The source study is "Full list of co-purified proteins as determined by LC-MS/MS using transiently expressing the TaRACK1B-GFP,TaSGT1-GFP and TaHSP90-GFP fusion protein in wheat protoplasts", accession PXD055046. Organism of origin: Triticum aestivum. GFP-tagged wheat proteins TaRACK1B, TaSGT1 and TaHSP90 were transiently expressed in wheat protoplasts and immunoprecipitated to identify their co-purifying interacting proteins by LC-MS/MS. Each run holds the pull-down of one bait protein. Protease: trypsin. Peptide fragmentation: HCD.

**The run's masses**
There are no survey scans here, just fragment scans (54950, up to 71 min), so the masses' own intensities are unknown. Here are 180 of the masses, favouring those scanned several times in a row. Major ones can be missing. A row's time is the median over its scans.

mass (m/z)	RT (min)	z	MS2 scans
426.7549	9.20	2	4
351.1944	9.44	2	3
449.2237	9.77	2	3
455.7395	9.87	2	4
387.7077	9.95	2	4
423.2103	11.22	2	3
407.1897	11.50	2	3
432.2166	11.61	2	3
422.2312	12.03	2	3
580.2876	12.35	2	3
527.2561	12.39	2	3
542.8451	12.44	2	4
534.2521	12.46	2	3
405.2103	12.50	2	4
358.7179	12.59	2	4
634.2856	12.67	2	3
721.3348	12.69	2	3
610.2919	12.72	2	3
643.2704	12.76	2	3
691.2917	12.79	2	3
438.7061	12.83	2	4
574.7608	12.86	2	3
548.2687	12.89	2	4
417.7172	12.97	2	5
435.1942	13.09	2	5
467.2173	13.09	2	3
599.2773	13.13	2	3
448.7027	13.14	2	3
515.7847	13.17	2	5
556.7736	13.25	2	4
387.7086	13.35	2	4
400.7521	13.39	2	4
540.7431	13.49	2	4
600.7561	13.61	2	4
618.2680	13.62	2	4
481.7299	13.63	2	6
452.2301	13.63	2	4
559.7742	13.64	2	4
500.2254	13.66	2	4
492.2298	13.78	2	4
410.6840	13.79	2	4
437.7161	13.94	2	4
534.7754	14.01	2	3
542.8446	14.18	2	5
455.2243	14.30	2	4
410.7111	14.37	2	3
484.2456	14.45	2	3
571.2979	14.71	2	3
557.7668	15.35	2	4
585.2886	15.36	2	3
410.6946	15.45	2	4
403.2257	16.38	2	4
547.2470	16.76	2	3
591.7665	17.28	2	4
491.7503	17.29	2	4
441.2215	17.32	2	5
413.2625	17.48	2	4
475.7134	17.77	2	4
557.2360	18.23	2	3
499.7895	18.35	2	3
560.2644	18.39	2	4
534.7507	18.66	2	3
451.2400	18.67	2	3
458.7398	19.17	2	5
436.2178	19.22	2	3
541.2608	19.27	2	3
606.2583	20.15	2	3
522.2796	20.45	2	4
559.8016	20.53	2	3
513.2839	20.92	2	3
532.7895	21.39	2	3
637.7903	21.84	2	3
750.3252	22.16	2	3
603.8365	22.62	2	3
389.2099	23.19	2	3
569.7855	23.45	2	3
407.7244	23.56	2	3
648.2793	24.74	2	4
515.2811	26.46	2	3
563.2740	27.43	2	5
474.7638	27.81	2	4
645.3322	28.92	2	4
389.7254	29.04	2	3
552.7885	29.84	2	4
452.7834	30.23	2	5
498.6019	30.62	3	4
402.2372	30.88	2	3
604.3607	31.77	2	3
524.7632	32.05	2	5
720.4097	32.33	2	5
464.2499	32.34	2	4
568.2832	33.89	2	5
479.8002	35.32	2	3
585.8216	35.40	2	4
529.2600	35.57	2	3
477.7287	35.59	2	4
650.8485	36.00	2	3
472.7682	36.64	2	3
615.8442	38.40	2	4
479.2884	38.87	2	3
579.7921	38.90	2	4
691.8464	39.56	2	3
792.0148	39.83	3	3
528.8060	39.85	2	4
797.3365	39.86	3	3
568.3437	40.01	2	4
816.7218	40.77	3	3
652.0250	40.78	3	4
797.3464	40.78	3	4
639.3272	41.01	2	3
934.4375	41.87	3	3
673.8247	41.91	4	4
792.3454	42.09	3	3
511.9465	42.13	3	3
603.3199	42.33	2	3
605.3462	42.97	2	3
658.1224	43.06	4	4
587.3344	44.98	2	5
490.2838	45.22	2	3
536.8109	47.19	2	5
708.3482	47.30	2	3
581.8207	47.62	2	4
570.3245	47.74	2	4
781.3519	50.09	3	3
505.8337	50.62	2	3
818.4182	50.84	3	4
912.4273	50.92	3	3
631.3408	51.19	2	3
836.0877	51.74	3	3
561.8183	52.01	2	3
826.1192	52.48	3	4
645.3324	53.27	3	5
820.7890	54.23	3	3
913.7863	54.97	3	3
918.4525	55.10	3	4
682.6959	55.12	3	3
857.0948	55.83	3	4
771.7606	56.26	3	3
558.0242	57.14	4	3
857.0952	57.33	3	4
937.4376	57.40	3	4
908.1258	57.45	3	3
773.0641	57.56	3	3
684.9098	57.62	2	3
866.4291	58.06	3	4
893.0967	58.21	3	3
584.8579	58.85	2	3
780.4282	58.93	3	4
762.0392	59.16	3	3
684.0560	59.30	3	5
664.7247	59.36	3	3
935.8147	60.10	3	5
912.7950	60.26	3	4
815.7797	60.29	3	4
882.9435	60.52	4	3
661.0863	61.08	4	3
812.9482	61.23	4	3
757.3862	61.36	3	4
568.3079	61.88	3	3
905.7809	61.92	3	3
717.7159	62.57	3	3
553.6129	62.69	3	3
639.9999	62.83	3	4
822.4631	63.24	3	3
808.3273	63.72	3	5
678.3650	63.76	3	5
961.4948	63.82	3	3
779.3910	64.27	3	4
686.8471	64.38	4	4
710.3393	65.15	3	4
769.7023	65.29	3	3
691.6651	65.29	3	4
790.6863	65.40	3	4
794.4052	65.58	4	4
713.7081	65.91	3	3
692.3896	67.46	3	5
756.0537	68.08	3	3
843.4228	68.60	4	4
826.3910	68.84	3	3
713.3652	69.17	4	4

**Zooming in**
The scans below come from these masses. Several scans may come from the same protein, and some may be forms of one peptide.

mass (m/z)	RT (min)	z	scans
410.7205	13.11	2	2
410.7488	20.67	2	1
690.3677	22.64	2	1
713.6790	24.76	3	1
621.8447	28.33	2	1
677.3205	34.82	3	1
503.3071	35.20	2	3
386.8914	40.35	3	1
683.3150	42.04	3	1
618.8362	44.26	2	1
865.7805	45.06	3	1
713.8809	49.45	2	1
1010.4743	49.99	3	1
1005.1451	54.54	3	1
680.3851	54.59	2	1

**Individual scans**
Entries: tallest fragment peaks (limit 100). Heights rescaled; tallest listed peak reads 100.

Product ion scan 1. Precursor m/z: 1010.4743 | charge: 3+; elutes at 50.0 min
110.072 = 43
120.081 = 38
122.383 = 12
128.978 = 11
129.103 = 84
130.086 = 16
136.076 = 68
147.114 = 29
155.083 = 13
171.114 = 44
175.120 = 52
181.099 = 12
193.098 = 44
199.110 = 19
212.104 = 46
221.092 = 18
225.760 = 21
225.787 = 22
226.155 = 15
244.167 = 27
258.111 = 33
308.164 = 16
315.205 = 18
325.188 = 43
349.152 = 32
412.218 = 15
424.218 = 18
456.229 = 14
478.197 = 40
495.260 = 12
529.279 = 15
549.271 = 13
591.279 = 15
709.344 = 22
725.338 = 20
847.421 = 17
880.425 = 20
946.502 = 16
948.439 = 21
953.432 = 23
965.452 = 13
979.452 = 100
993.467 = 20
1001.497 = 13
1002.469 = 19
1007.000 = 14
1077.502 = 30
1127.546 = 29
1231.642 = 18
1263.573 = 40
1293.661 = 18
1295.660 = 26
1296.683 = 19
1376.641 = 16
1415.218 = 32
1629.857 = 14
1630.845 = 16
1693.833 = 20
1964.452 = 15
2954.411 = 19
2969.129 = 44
Peak identities:
y1: 147.114
y3: 424.218
y4: 495.260
y8: 847.421
y9: 948.439
y10: 1077.502
y11: 1263.573
y12: 1376.641
b2: 221.092
b3: 349.152
b4: 478.197
y1-H2O: 129.103
y1-NH3: 130.086
y5-NH3: 549.271
y25-H2O: 2954.411
a2: 193.098
int(PNI): 325.188
int(LSPN): 412.218
Imm-H: 110.072
Imm-Y: 136.076
Candidate: GYQEVLSPNIYNM(+15.99)QLWETSGHAANYK
Certainty: 0.90
Lower-ranked matches: none

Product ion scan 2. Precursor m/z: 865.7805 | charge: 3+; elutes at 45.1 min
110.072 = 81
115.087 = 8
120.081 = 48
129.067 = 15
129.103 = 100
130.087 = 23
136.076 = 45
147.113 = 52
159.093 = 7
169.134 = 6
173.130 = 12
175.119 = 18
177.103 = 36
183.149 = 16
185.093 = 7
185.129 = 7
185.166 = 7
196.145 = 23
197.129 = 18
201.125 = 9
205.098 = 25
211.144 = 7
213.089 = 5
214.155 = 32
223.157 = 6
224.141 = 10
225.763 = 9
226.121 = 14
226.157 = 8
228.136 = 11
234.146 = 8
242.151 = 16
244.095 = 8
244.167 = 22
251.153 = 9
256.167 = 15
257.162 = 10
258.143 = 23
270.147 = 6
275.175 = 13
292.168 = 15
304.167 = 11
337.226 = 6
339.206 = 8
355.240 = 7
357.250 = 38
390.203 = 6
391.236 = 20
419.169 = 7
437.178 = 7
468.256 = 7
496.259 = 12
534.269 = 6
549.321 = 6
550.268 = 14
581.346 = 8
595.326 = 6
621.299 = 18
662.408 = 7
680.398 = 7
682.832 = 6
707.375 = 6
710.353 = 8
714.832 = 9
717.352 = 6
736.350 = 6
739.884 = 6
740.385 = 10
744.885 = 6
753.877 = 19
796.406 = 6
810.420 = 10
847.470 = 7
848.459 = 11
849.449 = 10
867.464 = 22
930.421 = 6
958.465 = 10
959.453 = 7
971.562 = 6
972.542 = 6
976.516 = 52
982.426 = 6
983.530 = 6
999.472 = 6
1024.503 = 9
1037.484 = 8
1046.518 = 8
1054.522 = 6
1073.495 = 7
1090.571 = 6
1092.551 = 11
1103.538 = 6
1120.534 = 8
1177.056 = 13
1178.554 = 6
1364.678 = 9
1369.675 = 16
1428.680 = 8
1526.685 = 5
Peak identities:
y1: 147.113
y2: 234.146
y7: 707.375
y10: 976.516
y20 2+: 1092.551
b3: 256.167
b6: 549.321
b7: 662.408
b10: 983.530
b13: 1369.675
b14 2+: 753.877
b15 2+: 810.420
y1-H2O: 129.103
y1-NH3: 130.087
y3-H2O 2+: 159.093
y18-H2O 2+: 958.465
a2: 115.087
int(ALG): 242.151
int(PAT): 270.147
Imm-H: 110.072
Imm-Y: 136.076
Candidate: AALGVHLSAYEQEHLPATIMAGTSK
Certainty: 0.90
Lower-ranked matches: none

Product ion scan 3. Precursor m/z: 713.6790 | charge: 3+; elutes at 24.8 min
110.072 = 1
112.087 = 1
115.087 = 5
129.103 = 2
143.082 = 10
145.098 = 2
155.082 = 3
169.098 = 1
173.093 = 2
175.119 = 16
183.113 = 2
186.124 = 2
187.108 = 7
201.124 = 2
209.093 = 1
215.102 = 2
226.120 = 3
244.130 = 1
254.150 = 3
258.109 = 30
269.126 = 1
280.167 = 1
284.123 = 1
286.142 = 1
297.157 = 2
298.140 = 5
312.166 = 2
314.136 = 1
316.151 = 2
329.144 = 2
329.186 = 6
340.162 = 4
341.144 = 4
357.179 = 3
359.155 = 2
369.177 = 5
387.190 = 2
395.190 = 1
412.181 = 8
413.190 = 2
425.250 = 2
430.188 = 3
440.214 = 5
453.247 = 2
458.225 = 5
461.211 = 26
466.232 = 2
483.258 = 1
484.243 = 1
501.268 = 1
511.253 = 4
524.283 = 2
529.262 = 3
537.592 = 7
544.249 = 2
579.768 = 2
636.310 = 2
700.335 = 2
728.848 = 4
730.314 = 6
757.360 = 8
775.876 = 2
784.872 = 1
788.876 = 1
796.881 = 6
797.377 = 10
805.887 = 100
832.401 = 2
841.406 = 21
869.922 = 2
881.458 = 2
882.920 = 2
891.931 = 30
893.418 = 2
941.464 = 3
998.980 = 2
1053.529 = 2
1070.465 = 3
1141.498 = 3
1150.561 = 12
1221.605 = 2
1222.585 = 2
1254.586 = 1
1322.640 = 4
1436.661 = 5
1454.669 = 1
Peak identities:
y1: 175.119
y5: 461.211
y8: 730.314
y12 2+: 544.249
y13 2+: 579.768
y14 2+: 636.310
y16 2+: 700.335
y17 2+: 728.848
y18 2+: 757.360
y19 2+: 805.887
y20 2+: 841.406
y21 2+: 891.931
y22 2+: 941.464
y23 2+: 998.980
b2: 143.082
b3: 258.109
b4: 357.179
b5: 458.225
b6: 529.262
b10: 797.377
y12-NH3: 1070.465
y13-NH3: 1141.498
y14-NH3: 1254.586
y19-H2O 2+: 796.881
y20-H2O 2+: 832.401
y21-H2O 2+: 882.920
b5-H2O: 440.214
b6-H2O: 511.253
a2: 115.087
a6: 501.268
int(TA-CO): 145.098
int(PG): 155.082
int(AP): 169.098
int(TA): 173.093
int(VT-H2O): 183.113
int(DV-CO): 187.108
int(VT): 201.124
int(DV): 215.102
int(APG): 226.120
int(PGGG): 269.126
int(ADV): 286.142
int(DVT-H2O): 298.140
int(DVT): 316.151
int(PGGGA): 340.162
int(ADVT): 387.190
int(PGGGAL): 453.247
Imm-R-NH3: 112.087
Candidate: AADVTAPGGGALAGGSRPGDGGGDR
Certainty: 0.99
Lower-ranked matches: none

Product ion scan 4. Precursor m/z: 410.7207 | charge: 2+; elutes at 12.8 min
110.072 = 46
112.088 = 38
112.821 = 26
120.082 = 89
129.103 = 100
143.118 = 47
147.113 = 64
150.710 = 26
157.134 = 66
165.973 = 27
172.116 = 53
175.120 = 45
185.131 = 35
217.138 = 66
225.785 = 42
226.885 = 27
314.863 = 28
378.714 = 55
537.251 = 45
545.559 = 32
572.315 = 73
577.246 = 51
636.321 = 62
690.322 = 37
Peak identities: nothing assigned
Candidate: unidentified

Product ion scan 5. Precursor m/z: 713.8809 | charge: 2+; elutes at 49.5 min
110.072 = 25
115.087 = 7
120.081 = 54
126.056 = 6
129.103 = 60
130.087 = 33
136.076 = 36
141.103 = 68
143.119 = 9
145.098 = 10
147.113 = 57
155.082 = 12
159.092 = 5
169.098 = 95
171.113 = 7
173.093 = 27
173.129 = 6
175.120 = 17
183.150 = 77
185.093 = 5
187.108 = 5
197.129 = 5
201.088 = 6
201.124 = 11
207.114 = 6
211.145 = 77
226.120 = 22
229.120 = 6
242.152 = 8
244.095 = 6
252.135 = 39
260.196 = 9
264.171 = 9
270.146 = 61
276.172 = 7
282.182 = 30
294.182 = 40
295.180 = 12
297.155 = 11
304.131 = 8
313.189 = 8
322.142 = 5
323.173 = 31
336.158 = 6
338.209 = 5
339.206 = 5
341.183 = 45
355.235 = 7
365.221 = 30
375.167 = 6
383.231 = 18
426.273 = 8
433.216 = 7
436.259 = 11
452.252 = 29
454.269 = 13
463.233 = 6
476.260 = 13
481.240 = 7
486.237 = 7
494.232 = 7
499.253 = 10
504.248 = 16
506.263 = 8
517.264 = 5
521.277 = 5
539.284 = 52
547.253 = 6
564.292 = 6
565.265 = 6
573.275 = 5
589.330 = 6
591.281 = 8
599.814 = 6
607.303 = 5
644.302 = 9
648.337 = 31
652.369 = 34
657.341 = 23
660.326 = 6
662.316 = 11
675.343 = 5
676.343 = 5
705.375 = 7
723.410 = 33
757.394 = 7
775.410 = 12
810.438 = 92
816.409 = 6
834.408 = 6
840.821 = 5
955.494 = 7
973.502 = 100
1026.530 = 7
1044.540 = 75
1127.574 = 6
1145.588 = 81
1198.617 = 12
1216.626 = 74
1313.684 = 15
Peak identities:
y1: 147.113
y2: 294.182
y3: 365.221
y4: 452.252
y5: 539.284
y6: 652.369
y7: 723.410
y8: 810.438
y9: 973.502
y10: 1044.540
y11: 1145.588
y12: 1216.626
y13: 1313.684
y13 2+: 657.341
b2: 211.145
b3: 282.182
b4: 383.231
b5: 454.269
y1-H2O: 129.103
y1-NH3: 130.087
y2-H2O: 276.172
y5-H2O: 521.277
y9-H2O: 955.494
y10-H2O: 1026.530
y11-H2O: 1127.574
y11-H2O 2+: 564.292
y12-H2O: 1198.617
y12-H2O 2+: 599.814
y13-H2O 2+: 648.337
b3-H2O: 264.171
b5-H2O: 436.259
b8-H2O: 757.394
a2: 183.150
a4: 355.235
a5: 426.273
prec-NH3 2+: 705.375
int(PA-CO): 141.103
int(AT-CO): 145.098
int(AT-H2O): 155.082
int(PA): 169.098
int(AT): 173.093
int(LS-CO): 173.129
int(LS): 201.124
int(PAT-H2O): 252.135
int(PAT): 270.146
int(AYS-H2O): 304.131
int(AYS): 322.142
int(TAY): 336.158
int(PATA): 341.183
int(PATAY): 504.248
int(PATAYS): 591.281
Imm-F: 120.081
Imm-Y: 136.076
Candidate: LPATAYSALSSAFK
Certainty: 0.99
Lower-ranked matches: none

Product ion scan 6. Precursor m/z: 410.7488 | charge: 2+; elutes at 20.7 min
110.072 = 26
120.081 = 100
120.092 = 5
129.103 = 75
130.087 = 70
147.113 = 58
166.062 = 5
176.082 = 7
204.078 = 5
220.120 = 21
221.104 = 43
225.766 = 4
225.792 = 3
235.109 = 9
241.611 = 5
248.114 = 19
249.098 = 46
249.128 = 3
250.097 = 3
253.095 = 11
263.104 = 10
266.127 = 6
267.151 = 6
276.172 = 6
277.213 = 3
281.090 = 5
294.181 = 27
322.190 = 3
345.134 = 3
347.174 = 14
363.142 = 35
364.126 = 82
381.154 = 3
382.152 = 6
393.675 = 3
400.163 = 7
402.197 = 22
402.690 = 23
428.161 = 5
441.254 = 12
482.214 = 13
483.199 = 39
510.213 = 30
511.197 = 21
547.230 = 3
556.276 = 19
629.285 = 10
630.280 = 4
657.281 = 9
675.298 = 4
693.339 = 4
Peak identities: nothing assigned
Candidate: none found

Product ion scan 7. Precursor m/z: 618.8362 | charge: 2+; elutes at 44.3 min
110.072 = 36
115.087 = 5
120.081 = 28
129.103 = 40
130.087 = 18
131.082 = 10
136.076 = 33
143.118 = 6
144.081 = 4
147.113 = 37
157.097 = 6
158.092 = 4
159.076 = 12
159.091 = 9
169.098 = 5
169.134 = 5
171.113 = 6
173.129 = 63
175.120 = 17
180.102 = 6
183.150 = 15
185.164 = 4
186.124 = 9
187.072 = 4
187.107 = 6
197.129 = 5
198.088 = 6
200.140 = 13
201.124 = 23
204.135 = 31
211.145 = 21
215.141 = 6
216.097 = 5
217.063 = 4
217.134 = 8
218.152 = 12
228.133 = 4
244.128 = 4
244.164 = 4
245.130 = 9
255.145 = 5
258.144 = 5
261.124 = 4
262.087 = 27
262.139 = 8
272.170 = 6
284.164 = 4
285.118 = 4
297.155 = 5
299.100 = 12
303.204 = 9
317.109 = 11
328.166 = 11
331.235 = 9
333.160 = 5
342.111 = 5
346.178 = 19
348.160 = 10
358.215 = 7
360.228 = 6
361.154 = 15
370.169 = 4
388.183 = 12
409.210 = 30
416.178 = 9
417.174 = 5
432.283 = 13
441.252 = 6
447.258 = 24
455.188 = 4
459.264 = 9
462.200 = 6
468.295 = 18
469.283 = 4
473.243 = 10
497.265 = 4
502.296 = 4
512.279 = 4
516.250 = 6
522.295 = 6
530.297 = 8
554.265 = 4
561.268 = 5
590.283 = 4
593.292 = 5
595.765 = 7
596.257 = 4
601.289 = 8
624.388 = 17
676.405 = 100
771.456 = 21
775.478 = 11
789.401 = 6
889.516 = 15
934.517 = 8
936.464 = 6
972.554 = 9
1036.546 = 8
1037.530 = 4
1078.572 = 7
Peak identities:
y1: 147.113
y2: 218.152
y3: 331.235
y4: 432.283
y6: 676.405
y7: 775.478
y8: 889.516
y9: 1036.546
b2: 201.124
b3: 348.160
b4: 462.200
b5: 561.268
y1-H2O: 129.103
y1-NH3: 130.087
y2-H2O: 200.140
y9-CH4SO: 972.554
b3-CH4SO: 284.164
a2: 173.129
int(PFT-H2O): 328.166
int(PFT): 346.178
int(M(+15.99)NV): 361.154
int(PFTL): 459.264
int(PFTLA): 530.297
Imm-F: 120.081
Candidate: SLM(+15.99)NVPFTLAK
Certainty: 0.99
Lower-ranked matches: none

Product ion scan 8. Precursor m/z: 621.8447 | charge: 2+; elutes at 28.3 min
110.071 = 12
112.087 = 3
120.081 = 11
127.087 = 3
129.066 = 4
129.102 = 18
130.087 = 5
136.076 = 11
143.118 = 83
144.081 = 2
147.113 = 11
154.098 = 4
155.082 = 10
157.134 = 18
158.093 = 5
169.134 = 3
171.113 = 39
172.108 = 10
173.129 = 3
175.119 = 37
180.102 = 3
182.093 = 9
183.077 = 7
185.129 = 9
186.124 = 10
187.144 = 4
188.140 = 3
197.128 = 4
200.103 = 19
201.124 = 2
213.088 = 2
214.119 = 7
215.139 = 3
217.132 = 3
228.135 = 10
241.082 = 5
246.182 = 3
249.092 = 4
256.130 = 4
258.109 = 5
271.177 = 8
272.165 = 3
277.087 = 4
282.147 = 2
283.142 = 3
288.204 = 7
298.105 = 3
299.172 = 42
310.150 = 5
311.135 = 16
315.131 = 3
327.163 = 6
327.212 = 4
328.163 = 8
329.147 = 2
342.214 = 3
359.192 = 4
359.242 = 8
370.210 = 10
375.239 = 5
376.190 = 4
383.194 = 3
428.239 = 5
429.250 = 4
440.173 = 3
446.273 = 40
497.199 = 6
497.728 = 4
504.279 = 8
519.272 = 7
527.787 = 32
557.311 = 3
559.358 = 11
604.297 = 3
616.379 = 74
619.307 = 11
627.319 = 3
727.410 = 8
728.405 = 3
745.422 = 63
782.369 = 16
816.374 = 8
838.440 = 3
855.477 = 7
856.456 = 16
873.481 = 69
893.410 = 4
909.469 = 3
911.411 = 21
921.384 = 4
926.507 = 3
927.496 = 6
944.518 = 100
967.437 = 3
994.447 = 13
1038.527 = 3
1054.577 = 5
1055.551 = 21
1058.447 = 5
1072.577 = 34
Peak identities:
y1: 175.119
y2: 288.204
y3: 359.242
y4: 446.273
y5: 559.358
y6: 616.379
y7: 745.422
y8: 873.481
y9: 944.518
y10: 1072.577
b2: 171.113
b3: 299.172
b4: 370.210
y1-NH3: 158.093
y3-NH3: 342.214
y4-NH3: 429.250
y7-H2O: 727.410
y8-H2O: 855.477
y8-NH3: 856.456
y8-H2O 2+: 428.239
y9-H2O: 926.507
y9-NH3: 927.496
y10-NH3: 1055.551
y10-H2O 2+: 527.787
b3-NH3: 282.147
a2: 143.118
a3: 271.177
int(AL-CO): 157.134
int(QA-CO): 172.108
int(IS-CO): 173.129
int(AL): 185.129
int(QA): 200.103
int(IS): 201.124
int(VQ): 228.135
int(QE): 258.109
int(AQE-H2O): 311.135
int(QEG): 315.131
int(QAQ): 328.163
int(AQE): 329.147
Imm-R-NH3: 112.087
Candidate: AVQAQEGISALR
Certainty: 0.99
Lower-ranked matches: none

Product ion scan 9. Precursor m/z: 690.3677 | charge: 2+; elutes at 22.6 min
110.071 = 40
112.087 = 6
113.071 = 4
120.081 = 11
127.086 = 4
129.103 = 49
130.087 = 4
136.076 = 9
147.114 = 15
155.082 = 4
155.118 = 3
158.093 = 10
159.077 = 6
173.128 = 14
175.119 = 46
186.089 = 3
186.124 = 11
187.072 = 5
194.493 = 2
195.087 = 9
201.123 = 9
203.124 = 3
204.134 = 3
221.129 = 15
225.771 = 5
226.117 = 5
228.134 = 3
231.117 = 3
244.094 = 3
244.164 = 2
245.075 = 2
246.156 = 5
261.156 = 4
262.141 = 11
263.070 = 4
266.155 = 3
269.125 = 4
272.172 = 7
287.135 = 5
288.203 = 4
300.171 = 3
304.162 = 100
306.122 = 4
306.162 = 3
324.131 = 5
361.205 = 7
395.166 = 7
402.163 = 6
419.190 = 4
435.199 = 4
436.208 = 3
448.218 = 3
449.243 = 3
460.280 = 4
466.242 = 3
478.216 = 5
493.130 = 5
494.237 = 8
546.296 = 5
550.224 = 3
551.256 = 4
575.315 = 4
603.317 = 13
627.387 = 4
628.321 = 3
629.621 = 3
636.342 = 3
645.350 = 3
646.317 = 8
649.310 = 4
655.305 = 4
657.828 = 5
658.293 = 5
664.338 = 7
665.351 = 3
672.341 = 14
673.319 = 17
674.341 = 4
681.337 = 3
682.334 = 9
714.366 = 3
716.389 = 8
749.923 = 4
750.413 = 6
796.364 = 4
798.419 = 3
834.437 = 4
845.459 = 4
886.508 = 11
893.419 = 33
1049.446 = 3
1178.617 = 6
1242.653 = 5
Peak identities:
y1: 147.114
y2: 204.134
y5: 449.243
y6: 546.296
y7: 603.317
y8: 716.389
y10: 886.508
y14: 1242.653
b2: 195.087
b3: 324.131
b4: 395.166
b5: 494.237
b6: 551.256
b7: 664.338
b9: 834.437
y1-H2O: 129.103
y1-NH3: 130.087
y2-H2O: 186.124
b3-H2O: 306.122
a5: 466.242
int(AVG): 228.134
Imm-H: 110.071
Candidate: HGEAVGIIGPSGTGK
Certainty: 0.99
Lower-ranked matches: none

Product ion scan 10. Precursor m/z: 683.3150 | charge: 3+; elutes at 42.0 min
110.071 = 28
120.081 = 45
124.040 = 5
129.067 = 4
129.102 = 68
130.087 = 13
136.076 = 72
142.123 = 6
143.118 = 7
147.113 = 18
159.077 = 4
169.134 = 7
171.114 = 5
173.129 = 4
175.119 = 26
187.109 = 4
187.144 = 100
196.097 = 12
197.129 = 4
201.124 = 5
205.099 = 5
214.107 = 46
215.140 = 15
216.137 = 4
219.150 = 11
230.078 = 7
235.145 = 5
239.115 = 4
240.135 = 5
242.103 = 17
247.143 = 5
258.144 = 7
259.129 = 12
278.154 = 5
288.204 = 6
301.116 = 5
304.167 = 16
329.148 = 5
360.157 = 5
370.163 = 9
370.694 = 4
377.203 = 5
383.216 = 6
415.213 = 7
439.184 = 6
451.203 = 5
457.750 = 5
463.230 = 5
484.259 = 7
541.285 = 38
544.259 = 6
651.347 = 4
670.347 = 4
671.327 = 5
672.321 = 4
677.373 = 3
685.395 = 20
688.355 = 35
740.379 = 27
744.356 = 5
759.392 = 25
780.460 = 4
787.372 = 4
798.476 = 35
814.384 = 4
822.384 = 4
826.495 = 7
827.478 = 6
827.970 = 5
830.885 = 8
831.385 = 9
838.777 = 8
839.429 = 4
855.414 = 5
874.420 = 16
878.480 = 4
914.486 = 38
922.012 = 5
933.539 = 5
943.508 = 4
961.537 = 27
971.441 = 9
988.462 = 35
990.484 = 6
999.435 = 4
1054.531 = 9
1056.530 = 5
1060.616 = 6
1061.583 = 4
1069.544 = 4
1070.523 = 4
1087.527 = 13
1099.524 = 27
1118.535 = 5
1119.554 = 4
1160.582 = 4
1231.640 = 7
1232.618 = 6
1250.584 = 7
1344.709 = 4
Peak identities: nothing assigned
Candidate: unassigned
Several fragments fit a peptide of similar m/z: KLASVADLYVNDAFGTAHR [z=3] - y1 175.119, y3 383.216, y4 484.259, y5 541.285, y6 688.355, y7 759.392, b8 798.476, y8 874.420, b9 961.537, y9 988.462, y10 1087.527, y11 1250.584

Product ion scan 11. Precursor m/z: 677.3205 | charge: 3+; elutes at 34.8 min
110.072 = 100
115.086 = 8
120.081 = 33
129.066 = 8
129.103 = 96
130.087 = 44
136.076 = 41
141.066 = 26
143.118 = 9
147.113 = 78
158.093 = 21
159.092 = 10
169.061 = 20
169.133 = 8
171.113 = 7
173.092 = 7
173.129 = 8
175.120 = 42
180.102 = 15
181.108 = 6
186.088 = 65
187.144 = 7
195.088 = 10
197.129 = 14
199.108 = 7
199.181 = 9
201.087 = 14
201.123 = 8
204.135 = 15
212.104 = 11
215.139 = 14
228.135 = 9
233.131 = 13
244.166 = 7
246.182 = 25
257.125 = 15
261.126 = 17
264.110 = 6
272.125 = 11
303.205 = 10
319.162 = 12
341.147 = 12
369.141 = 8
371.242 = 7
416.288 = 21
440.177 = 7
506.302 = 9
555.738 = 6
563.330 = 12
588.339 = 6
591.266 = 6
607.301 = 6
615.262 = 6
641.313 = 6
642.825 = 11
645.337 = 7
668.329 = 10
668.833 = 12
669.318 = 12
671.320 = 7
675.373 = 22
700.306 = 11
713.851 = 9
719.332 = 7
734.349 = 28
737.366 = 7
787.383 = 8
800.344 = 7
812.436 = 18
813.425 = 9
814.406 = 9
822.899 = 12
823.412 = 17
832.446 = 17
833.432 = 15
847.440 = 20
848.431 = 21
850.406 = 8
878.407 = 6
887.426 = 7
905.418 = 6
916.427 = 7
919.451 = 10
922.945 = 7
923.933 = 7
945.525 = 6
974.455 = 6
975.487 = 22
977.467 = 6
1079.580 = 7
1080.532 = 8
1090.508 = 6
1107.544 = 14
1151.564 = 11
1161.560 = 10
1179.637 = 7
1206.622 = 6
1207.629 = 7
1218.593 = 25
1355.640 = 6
Peak identities:
y1: 147.113
y2: 246.182
y3: 303.205
y4: 416.288
y6: 588.339
y7: 675.373
y8: 812.436
y9: 975.487
y10: 1161.560
y11: 1218.593
y12: 1355.640
y13 2+: 713.851
y14 2+: 787.383
y15 2+: 822.899
y16 2+: 887.426
y17 2+: 922.945
b2: 186.088
b3: 257.125
y1-H2O: 129.103
y1-NH3: 130.087
y12-H2O 2+: 669.318
y16-H2O 2+: 878.407
b2-NH3: 169.061
b4-NH3: 369.141
b5-NH3: 440.177
a2: 158.093
prec-H2O 3+: 671.320
int(LG-CO): 143.118
int(LG): 171.113
int(AE-CO): 173.092
int(HG): 195.088
int(AE): 201.087
int(AEA): 272.125
Imm-H: 110.072
Imm-F: 120.081
Imm-Y: 136.076
Imm-W: 159.092
Candidate: ANAEAFAHGWYHSGDLGVK
Certainty: 0.99
Lower-ranked matches: none

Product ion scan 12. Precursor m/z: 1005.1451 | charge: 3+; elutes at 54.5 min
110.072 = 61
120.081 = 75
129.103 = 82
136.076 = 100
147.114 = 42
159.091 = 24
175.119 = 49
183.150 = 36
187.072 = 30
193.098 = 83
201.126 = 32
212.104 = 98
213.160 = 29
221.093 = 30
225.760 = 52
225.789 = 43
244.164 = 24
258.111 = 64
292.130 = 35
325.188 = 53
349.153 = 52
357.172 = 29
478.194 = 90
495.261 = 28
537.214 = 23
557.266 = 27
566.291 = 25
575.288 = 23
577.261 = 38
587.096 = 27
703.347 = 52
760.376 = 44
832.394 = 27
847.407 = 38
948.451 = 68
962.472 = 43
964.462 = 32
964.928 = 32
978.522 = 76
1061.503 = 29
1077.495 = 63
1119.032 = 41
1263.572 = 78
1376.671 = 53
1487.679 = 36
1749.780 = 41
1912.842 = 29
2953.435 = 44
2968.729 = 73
Compared with scan 1, the neutral mass is about 15.99 Da lighter. The peaks in common include scan 1's b4, y1, y4, y8, y9, y10, y11 and y12.
Peak identities:
y1: 147.114
y4: 495.261
y5: 566.291
y6: 703.347
y7: 760.376
y8: 847.407
y9: 948.451
y10: 1077.495
y11: 1263.572
y12: 1376.671
y15: 1749.780
y16: 1912.842
y19 2+: 1119.032
b2: 221.093
b3: 349.153
b4: 478.194
b5: 577.261
y1-H2O: 129.103
y13-NH3: 1487.679
y18-H2O 2+: 1061.503
a2: 193.098
int(LS): 201.126
int(PN): 212.104
int(VL): 213.160
int(QE): 258.111
int(YQ): 292.130
int(PNI): 325.188
int(YNMQ): 537.214
Imm-H: 110.072
Imm-Y: 136.076
Imm-W: 159.091
Candidate: GYQEVLSPNIYNMQLWETSGHAANYK
Certainty: 0.99
Lower-ranked matches: none

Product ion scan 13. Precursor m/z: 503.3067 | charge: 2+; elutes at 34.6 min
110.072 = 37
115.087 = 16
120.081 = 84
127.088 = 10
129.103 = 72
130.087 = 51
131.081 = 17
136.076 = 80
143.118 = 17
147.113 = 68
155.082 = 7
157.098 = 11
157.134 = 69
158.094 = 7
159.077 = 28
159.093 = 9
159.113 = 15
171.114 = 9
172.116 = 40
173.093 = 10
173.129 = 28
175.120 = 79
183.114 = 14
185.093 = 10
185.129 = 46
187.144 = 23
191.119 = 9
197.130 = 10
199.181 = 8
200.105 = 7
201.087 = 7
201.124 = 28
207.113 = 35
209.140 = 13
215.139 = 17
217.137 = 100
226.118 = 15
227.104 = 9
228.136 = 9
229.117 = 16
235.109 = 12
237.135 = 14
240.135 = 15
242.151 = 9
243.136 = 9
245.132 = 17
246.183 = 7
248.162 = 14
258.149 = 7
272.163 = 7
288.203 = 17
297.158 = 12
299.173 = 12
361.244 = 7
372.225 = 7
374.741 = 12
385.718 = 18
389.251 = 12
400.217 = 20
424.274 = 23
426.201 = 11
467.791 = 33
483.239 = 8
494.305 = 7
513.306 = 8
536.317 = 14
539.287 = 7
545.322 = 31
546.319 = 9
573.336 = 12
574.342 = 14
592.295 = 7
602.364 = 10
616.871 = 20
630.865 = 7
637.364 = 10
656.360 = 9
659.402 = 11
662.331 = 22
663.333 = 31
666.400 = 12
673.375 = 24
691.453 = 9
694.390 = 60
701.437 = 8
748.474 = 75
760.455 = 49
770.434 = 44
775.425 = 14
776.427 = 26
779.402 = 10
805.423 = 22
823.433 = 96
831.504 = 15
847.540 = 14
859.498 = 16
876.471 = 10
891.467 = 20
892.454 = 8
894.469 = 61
Peak identities: nothing assigned
Candidate: unassigned
Several fragments fit a peptide of similar m/z: LAEGTFTLR [z=2] - y1 175.120, b2 185.129, y2 288.203, y3 389.251, y4 536.317, y5 637.364, y6 694.390, y7 823.433, y8 894.469

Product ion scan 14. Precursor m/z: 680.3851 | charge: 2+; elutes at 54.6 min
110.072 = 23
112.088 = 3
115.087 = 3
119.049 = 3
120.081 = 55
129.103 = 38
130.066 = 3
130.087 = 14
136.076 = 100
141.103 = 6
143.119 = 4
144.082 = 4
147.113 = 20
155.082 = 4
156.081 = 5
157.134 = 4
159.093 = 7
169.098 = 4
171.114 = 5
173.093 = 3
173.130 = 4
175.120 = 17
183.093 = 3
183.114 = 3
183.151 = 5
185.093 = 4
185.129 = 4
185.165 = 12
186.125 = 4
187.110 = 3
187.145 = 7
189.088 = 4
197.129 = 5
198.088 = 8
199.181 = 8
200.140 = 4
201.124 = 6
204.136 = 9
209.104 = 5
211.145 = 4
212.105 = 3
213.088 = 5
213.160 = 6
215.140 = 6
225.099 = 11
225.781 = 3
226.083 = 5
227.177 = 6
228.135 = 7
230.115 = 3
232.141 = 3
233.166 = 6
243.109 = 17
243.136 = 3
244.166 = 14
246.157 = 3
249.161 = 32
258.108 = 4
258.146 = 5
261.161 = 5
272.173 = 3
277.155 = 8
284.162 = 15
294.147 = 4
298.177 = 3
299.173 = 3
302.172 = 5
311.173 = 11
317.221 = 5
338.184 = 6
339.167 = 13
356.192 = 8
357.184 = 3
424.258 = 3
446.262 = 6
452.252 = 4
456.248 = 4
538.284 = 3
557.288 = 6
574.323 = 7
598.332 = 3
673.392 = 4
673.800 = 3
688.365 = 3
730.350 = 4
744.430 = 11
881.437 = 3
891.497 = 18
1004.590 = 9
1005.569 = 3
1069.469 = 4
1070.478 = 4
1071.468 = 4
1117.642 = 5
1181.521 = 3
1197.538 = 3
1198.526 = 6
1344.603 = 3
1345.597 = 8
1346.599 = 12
Peak identities:
y1: 147.113
y2: 204.136
y3: 317.221
y4: 446.262
y5: 574.323
y6: 673.392
y7: 744.430
y8: 891.497
y9: 1004.590
b2: 243.109
b3: 356.192
y1-H2O: 129.103
y1-NH3: 130.087
y2-H2O: 186.125
y2-NH3: 187.110
y5-NH3: 557.288
b2-H2O: 225.099
b2-NH3: 226.083
b3-H2O: 338.184
b3-NH3: 339.167
b4-NH3: 452.252
b5-H2O: 598.332
int(AVQ): 299.173
Imm-F: 120.081
Candidate: QNILFAVQELGK
Certainty: 0.99
Lower-ranked matches: none

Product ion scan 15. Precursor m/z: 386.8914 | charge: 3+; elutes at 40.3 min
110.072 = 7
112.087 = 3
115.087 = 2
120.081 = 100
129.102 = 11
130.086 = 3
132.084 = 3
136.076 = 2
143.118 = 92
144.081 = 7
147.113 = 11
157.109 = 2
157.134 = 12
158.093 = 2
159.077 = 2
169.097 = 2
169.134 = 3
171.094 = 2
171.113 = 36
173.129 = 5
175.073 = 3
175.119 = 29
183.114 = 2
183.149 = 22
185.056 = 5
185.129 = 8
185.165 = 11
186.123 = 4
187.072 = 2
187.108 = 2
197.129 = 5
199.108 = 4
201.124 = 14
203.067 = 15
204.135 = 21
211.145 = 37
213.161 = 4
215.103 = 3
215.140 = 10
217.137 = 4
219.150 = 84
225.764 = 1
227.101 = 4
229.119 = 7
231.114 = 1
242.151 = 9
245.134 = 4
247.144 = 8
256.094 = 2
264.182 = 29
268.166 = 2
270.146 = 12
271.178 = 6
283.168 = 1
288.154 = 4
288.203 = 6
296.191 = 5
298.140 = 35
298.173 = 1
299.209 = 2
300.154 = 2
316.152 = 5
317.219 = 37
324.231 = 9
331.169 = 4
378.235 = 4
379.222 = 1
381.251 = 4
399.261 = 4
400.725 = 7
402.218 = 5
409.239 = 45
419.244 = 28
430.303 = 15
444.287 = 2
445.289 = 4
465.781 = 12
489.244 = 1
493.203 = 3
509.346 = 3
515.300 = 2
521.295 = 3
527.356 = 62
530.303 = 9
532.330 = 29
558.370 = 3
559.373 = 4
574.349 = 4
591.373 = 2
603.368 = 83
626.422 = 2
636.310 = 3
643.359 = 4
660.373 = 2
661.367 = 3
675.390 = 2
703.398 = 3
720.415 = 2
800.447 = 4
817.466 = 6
Peak identities:
y1: 175.119
y4: 591.373
y4 2+: 296.191
y5: 720.415
y6: 817.466
y6 2+: 409.239
y7 2+: 465.781
y8 2+: 530.303
b2: 229.119
y1-H2O: 157.109
y1-NH3: 158.093
y4-NH3: 574.349
y5-NH3: 703.398
y6-NH3: 800.447
y6-NH3 2+: 400.725
y8-H2O 2+: 521.295
a2: 201.124
int(PEFLR): 643.359
Imm-R-NH3: 112.087
Imm-F: 120.081
Candidate: VEIPEFLRR
Certainty: 0.90
Lower-ranked matches: none

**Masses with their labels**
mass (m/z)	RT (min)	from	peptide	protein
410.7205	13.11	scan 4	unassigned	-
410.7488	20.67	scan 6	unassigned	-
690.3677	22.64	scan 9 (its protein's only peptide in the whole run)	HGEAVGIIGPSGTGK	ABC transporter domain-containing protein (A0A3B6MX62) (rests on one peptide)
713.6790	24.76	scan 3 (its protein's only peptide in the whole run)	AADVTAPGGGALAGGSRPGDGGGDR	Uncharacterized protein (A0A3B5Y1S1) (rests on one peptide)
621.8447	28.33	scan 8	AVQAQEGISALR	Uncharacterized protein (A0A9R1J2L8)
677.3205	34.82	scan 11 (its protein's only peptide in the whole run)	ANAEAFAHGWYHSGDLGVK	4-coumarate--CoA ligase (A0A9R1G7I3) (rests on one peptide)
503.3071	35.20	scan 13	unassigned	-
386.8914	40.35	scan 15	VEIPEFLRR	Uncharacterized protein (A0A9R1J2L8)
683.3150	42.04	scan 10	unassigned	-
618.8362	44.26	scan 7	SLM(+15.99)NVPFTLAK	Phosphoserine aminotransferase (A0A3B6JL41)
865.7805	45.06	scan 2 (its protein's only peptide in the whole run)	AALGVHLSAYEQEHLPATIMAGTSK	Asparagine synthetase [glutamine-hydrolyzing] (A0A3B6LIG5) (rests on one peptide)
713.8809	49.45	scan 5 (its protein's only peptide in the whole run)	LPATAYSALSSAFK	Peptidase A1 domain-containing protein (A0A3B6TRJ7) (rests on one peptide)
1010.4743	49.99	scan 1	GYQEVLSPNIYNM(+15.99)QLWETSGHAANYK	threonine--tRNA ligase (A0A3B6GQ83)
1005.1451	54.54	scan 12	GYQEVLSPNIYNMQLWETSGHAANYK	threonine--tRNA ligase (A0A3B6GQ83)
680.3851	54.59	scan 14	QNILFAVQELGK	Uncharacterized protein (A0A9R1KBK9)

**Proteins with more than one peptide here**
- Scans 8 and 15: 2 peptides of Uncharacterized protein (CFC21_017304, A0A9R1J2L8). These scans cover residues 243-254 and 447-455 of its 464 residues.